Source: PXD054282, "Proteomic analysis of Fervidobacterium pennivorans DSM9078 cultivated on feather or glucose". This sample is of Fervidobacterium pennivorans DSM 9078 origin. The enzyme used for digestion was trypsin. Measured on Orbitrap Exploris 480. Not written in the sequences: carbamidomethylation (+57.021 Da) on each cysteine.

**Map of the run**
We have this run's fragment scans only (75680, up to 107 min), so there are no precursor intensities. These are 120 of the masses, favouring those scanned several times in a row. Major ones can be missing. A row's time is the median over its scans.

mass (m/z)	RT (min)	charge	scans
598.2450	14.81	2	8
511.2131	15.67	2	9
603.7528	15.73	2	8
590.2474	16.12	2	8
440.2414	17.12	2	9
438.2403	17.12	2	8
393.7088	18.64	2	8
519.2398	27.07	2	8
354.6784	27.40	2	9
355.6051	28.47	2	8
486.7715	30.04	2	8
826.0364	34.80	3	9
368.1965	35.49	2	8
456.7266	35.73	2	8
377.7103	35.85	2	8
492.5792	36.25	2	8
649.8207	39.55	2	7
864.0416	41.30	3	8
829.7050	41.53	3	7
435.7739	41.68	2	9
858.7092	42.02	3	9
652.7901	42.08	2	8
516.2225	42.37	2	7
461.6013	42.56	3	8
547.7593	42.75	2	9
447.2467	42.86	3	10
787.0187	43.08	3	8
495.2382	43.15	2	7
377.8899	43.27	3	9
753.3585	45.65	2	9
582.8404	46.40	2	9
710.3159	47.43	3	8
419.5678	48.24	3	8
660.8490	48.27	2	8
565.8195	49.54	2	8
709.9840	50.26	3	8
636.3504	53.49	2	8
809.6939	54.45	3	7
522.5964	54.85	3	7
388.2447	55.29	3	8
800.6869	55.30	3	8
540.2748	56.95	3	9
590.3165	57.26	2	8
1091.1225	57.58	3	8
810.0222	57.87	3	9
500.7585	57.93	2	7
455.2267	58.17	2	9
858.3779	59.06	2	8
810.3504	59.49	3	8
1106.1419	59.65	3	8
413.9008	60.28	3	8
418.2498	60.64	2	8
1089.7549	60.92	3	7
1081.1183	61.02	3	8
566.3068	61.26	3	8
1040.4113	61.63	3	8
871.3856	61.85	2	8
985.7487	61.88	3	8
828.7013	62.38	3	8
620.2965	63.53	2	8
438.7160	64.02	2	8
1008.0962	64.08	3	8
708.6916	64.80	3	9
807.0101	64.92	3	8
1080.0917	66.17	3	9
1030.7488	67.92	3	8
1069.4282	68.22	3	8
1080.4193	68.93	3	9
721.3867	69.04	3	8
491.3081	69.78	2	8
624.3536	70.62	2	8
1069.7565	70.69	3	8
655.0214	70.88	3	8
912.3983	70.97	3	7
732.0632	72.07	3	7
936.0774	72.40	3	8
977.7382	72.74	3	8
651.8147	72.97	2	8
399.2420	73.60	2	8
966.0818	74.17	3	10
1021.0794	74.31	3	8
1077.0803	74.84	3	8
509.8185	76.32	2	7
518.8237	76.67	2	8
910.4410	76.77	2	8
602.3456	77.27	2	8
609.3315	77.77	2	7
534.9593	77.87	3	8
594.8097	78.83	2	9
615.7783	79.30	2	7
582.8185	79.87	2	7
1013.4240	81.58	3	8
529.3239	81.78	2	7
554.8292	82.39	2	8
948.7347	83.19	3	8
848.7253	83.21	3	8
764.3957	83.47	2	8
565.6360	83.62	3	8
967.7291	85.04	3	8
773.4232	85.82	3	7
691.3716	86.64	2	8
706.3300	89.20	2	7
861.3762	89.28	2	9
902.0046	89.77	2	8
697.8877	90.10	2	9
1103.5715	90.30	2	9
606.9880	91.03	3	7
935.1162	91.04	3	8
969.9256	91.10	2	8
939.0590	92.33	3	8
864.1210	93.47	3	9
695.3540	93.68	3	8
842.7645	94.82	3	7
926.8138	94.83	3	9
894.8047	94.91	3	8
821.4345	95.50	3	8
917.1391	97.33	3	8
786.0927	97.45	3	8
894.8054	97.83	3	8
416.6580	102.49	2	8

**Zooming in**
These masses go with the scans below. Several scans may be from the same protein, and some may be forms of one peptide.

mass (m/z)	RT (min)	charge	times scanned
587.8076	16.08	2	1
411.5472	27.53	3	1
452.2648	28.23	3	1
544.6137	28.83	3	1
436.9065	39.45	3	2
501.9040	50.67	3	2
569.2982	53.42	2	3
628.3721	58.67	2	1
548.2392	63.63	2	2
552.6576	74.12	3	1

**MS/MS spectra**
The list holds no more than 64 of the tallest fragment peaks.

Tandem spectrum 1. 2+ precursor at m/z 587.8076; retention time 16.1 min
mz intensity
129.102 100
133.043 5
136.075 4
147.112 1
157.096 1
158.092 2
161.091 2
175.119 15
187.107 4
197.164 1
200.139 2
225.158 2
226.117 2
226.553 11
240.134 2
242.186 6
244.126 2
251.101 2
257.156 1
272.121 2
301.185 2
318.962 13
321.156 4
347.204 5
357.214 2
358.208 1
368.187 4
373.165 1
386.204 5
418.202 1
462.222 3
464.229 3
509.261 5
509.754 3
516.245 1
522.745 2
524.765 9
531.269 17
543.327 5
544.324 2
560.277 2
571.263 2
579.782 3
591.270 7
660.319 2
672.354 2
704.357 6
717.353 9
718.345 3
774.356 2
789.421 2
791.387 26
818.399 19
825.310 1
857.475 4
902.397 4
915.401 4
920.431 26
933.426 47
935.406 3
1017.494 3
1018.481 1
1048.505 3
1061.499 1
Hits: {"LKDTGEINER": "99%"}
Peak identities: 175.119 y1, 418.202 y3, 717.353 y6, 818.399 y7, 933.426 y8, 531.269 y9(2+), 242.186 b2, 357.214 b3, 158.092 y1-NH3, 225.158 b2-NH3

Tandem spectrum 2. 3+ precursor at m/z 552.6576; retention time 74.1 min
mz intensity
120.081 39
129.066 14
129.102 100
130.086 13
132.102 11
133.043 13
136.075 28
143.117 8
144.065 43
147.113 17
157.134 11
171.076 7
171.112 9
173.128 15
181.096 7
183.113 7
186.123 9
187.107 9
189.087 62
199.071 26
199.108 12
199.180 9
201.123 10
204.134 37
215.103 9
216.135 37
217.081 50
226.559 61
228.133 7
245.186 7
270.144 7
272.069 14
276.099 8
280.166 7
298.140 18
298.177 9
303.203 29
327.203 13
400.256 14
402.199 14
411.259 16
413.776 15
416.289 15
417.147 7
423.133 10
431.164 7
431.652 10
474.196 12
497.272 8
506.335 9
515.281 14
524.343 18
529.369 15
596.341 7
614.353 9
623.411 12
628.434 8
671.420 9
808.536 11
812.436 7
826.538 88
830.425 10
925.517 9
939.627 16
Hits: {"DTVDASKIPTVLIVGK": "99%"}
Peak identities: 147.113 y1, 204.134 y2, 303.203 y3, 416.289 y4, 529.369 y5, 628.434 y6, 826.538 y8, 413.776 y8(2+), 939.627 y9, 217.081 b2, 830.425 b8, 129.102 y1-H2O, 130.086 y1-NH3, 186.123 y2-H2O, 187.107 y2-NH3, 808.536 y8-H2O, 199.071 b2-H2O, 298.140 b3-H2O, 189.087 a2, 280.166 int. PTV-H2O, 298.177 int. PTV, 400.256 int. ASKI, 402.199 int. DASK, 411.259 int. IPTV, 524.343 int. PTVLI, 623.411 int. PTVLIV

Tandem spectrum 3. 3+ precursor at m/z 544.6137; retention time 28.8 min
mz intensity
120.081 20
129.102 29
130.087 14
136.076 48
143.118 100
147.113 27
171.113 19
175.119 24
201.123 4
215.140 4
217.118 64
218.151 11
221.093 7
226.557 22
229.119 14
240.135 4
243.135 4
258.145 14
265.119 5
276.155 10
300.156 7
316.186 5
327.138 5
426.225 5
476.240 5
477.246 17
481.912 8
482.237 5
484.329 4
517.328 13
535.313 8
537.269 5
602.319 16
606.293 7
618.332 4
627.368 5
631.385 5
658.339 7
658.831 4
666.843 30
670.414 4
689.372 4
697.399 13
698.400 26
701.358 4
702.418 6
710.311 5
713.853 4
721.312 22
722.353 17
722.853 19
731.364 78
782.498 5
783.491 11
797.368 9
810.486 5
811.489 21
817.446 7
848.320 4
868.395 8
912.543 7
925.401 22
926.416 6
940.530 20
Hits: {"GIEELHREIENHR": "99%"}
Peak identities: 175.119 y1, 426.225 y3, 477.246 y7(2+), 602.319 y9(2+), 666.843 y10(2+), 731.364 y11(2+), 171.113 b2, 300.156 b3, 537.269 y8-NH3(2+), 722.353 y11-H2O(2+), 722.853 y11-NH3(2+), 143.118 a2

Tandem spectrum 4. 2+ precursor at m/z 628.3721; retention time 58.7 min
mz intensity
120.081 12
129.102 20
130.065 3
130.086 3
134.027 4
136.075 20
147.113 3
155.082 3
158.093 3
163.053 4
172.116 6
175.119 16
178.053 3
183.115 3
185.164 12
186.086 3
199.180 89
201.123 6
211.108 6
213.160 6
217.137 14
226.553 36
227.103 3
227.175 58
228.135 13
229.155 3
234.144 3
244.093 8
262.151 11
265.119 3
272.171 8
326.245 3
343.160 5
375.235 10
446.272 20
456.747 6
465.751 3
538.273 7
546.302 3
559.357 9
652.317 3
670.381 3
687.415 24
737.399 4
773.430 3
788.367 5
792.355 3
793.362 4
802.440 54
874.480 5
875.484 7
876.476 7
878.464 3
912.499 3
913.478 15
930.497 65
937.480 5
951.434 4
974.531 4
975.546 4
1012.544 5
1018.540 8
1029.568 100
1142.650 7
Hits: {"IIVQDQLALSR": "99%"}
Peak identities: 175.119 y1, 262.151 y2, 375.235 y3, 446.272 y4, 559.357 y5, 687.415 y6, 802.440 y7, 930.497 y8, 465.751 y8(2+), 1029.568 y9, 1142.650 y10, 227.175 b2, 326.245 b3, 158.093 y1-NH3, 670.381 y6-NH3, 913.478 y8-NH3, 456.747 y8-H2O(2+), 1012.544 y9-NH3, 199.180 a2, 183.115 int. LS-H2O, 185.164 int. IV-CO, 201.123 int. LS, 213.160 int. IV, 228.135 int. VQ, 244.093 int. QD, 343.160 int. VQD

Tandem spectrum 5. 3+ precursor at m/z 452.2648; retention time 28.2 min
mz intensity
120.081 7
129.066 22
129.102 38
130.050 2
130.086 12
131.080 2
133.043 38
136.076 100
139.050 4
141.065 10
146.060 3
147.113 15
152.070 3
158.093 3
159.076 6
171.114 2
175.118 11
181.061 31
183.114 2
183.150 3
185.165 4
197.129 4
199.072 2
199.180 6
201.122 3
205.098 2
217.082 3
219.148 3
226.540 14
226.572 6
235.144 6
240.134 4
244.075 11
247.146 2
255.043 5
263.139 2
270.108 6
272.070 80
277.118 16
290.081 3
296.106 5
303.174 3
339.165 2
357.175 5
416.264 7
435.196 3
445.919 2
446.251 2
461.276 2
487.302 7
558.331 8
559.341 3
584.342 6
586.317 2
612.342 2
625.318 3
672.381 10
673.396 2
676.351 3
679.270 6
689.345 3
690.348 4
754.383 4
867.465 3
Hits: {"KVPTSAVNAAIQR": "90%"}
Peak identities: 175.118 y1, 303.174 y2, 416.264 y3, 487.302 y4, 558.331 y5, 672.381 y6, 584.342 b6, 158.093 y1-NH3

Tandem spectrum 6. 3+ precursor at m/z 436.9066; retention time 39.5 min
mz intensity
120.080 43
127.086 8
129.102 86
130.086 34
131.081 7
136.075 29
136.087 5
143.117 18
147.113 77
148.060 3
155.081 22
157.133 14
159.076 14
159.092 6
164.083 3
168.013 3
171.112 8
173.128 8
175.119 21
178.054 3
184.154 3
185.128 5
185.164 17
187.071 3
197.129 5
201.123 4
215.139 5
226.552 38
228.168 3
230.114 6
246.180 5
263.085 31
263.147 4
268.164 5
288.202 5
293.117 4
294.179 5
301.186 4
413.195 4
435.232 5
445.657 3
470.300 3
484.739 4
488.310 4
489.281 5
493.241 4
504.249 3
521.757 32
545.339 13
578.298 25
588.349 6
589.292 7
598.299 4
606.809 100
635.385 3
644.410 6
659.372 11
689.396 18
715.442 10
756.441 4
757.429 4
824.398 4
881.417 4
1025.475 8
Hits: no reliable match

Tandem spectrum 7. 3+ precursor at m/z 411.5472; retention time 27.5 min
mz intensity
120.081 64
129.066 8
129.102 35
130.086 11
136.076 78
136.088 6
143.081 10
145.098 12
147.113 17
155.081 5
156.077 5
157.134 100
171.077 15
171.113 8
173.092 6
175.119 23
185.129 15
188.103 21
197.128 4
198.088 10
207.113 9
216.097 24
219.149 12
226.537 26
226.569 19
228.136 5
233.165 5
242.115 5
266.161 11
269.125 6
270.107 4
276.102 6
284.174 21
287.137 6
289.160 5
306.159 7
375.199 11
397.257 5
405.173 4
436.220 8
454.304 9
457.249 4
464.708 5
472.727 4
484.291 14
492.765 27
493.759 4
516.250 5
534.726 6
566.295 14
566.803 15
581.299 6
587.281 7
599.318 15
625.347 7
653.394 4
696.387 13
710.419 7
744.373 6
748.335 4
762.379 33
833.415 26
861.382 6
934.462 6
Hits: {"AINTAYDSLHK": "99%"}
Peak identities: 147.113 y1, 284.174 y2, 397.257 y3, 484.291 y4, 599.318 y5, 762.379 y6, 833.415 y7, 934.462 y8, 581.299 y10(2+), 185.129 b2, 129.102 y1-H2O, 130.086 y1-NH3, 266.161 y2-H2O, 744.373 y6-H2O, 516.250 y9-NH3(2+), 157.134 a2, 269.125 int. NTA-H2O, 287.137 int. NTA, 136.076 imm. Y

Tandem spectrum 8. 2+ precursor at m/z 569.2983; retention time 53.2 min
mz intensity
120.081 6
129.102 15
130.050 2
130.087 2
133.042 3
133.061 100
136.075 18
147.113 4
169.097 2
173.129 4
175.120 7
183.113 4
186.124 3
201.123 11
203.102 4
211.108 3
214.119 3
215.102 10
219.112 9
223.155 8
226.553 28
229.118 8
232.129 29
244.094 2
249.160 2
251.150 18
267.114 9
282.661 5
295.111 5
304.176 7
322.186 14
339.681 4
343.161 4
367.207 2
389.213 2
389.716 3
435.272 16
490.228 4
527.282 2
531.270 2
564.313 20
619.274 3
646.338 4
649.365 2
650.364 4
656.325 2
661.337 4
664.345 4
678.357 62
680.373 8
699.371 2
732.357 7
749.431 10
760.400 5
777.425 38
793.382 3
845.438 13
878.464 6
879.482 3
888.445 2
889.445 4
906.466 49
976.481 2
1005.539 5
Hits: {"HLALENVEVN": "99%"}
Peak identities: 133.061 y1, 232.129 y2, 251.150 b2, 322.186 b3, 435.272 b4, 564.313 b5, 282.661 b5(2+), 678.357 b6, 339.681 b6(2+), 777.425 b7, 389.213 b7(2+), 906.466 b8, 1005.539 b9, 214.119 y2-H2O, 215.102 y2-NH3, 343.161 y3-H2O, 304.176 b3-H2O, 760.400 b7-NH3, 889.445 b8-NH3, 223.155 a2, 650.364 a6, 749.431 a7, 201.123 int. VE-CO, 211.108 int. VE-H2O, 229.118 int. VE, 244.094 int. EN

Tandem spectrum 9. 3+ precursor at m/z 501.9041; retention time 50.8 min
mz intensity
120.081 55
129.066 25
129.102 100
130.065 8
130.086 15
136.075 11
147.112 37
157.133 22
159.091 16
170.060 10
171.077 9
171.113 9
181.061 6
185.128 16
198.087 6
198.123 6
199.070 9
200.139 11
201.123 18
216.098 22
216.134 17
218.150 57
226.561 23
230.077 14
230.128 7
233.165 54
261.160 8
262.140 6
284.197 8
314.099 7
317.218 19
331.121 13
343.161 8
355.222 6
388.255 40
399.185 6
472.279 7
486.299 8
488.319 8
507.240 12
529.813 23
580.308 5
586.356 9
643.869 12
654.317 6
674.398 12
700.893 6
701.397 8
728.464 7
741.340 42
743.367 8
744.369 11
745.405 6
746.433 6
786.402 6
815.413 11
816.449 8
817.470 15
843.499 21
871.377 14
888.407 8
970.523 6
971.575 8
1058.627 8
Hits: not identified

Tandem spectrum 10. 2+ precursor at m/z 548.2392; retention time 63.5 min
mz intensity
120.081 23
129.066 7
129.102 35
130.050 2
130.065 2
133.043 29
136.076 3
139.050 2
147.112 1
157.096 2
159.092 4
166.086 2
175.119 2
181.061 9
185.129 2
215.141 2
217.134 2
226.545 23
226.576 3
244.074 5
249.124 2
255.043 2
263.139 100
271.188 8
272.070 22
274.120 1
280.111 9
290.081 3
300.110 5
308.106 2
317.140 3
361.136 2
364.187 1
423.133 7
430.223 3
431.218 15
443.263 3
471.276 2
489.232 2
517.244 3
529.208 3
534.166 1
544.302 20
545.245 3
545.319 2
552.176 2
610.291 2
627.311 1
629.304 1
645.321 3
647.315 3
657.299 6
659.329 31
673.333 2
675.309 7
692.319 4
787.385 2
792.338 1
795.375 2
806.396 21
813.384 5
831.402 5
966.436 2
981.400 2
Hits: none found

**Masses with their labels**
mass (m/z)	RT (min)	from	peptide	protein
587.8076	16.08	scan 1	LKDTGEINER	LAO/AO transport system ATPase (H9UDT0)
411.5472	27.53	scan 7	AINTAYDSLHK	der
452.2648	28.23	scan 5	KVPTSAVNAAIQR	der
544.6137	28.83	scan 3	GIEELHREIENHR	LAO/AO transport system ATPase (H9UDT0)
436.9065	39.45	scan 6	unassigned	-
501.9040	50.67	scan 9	unassigned	-
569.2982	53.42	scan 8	HLALENVEVN	Asp23/Gls24 family envelope stress response protein (H9UBX2)
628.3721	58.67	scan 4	IIVQDQLALSR	LAO/AO transport system ATPase (H9UDT0)
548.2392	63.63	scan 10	unassigned	-
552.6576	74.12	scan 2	DTVDASKIPTVLIVGK	der

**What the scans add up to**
- Scans 1, 3 and 4: 3 peptides of LAO/AO transport system ATPase (Ferpe_1614, H9UDT0). These scans cover residues 23-33, 244-256 and 259-268 of its 322 residues.
- Scans 2, 5 and 7: 3 peptides of GTPase Der (der, H9UEJ0). These scans cover residues 27-42 and 379-402 of its 467 residues.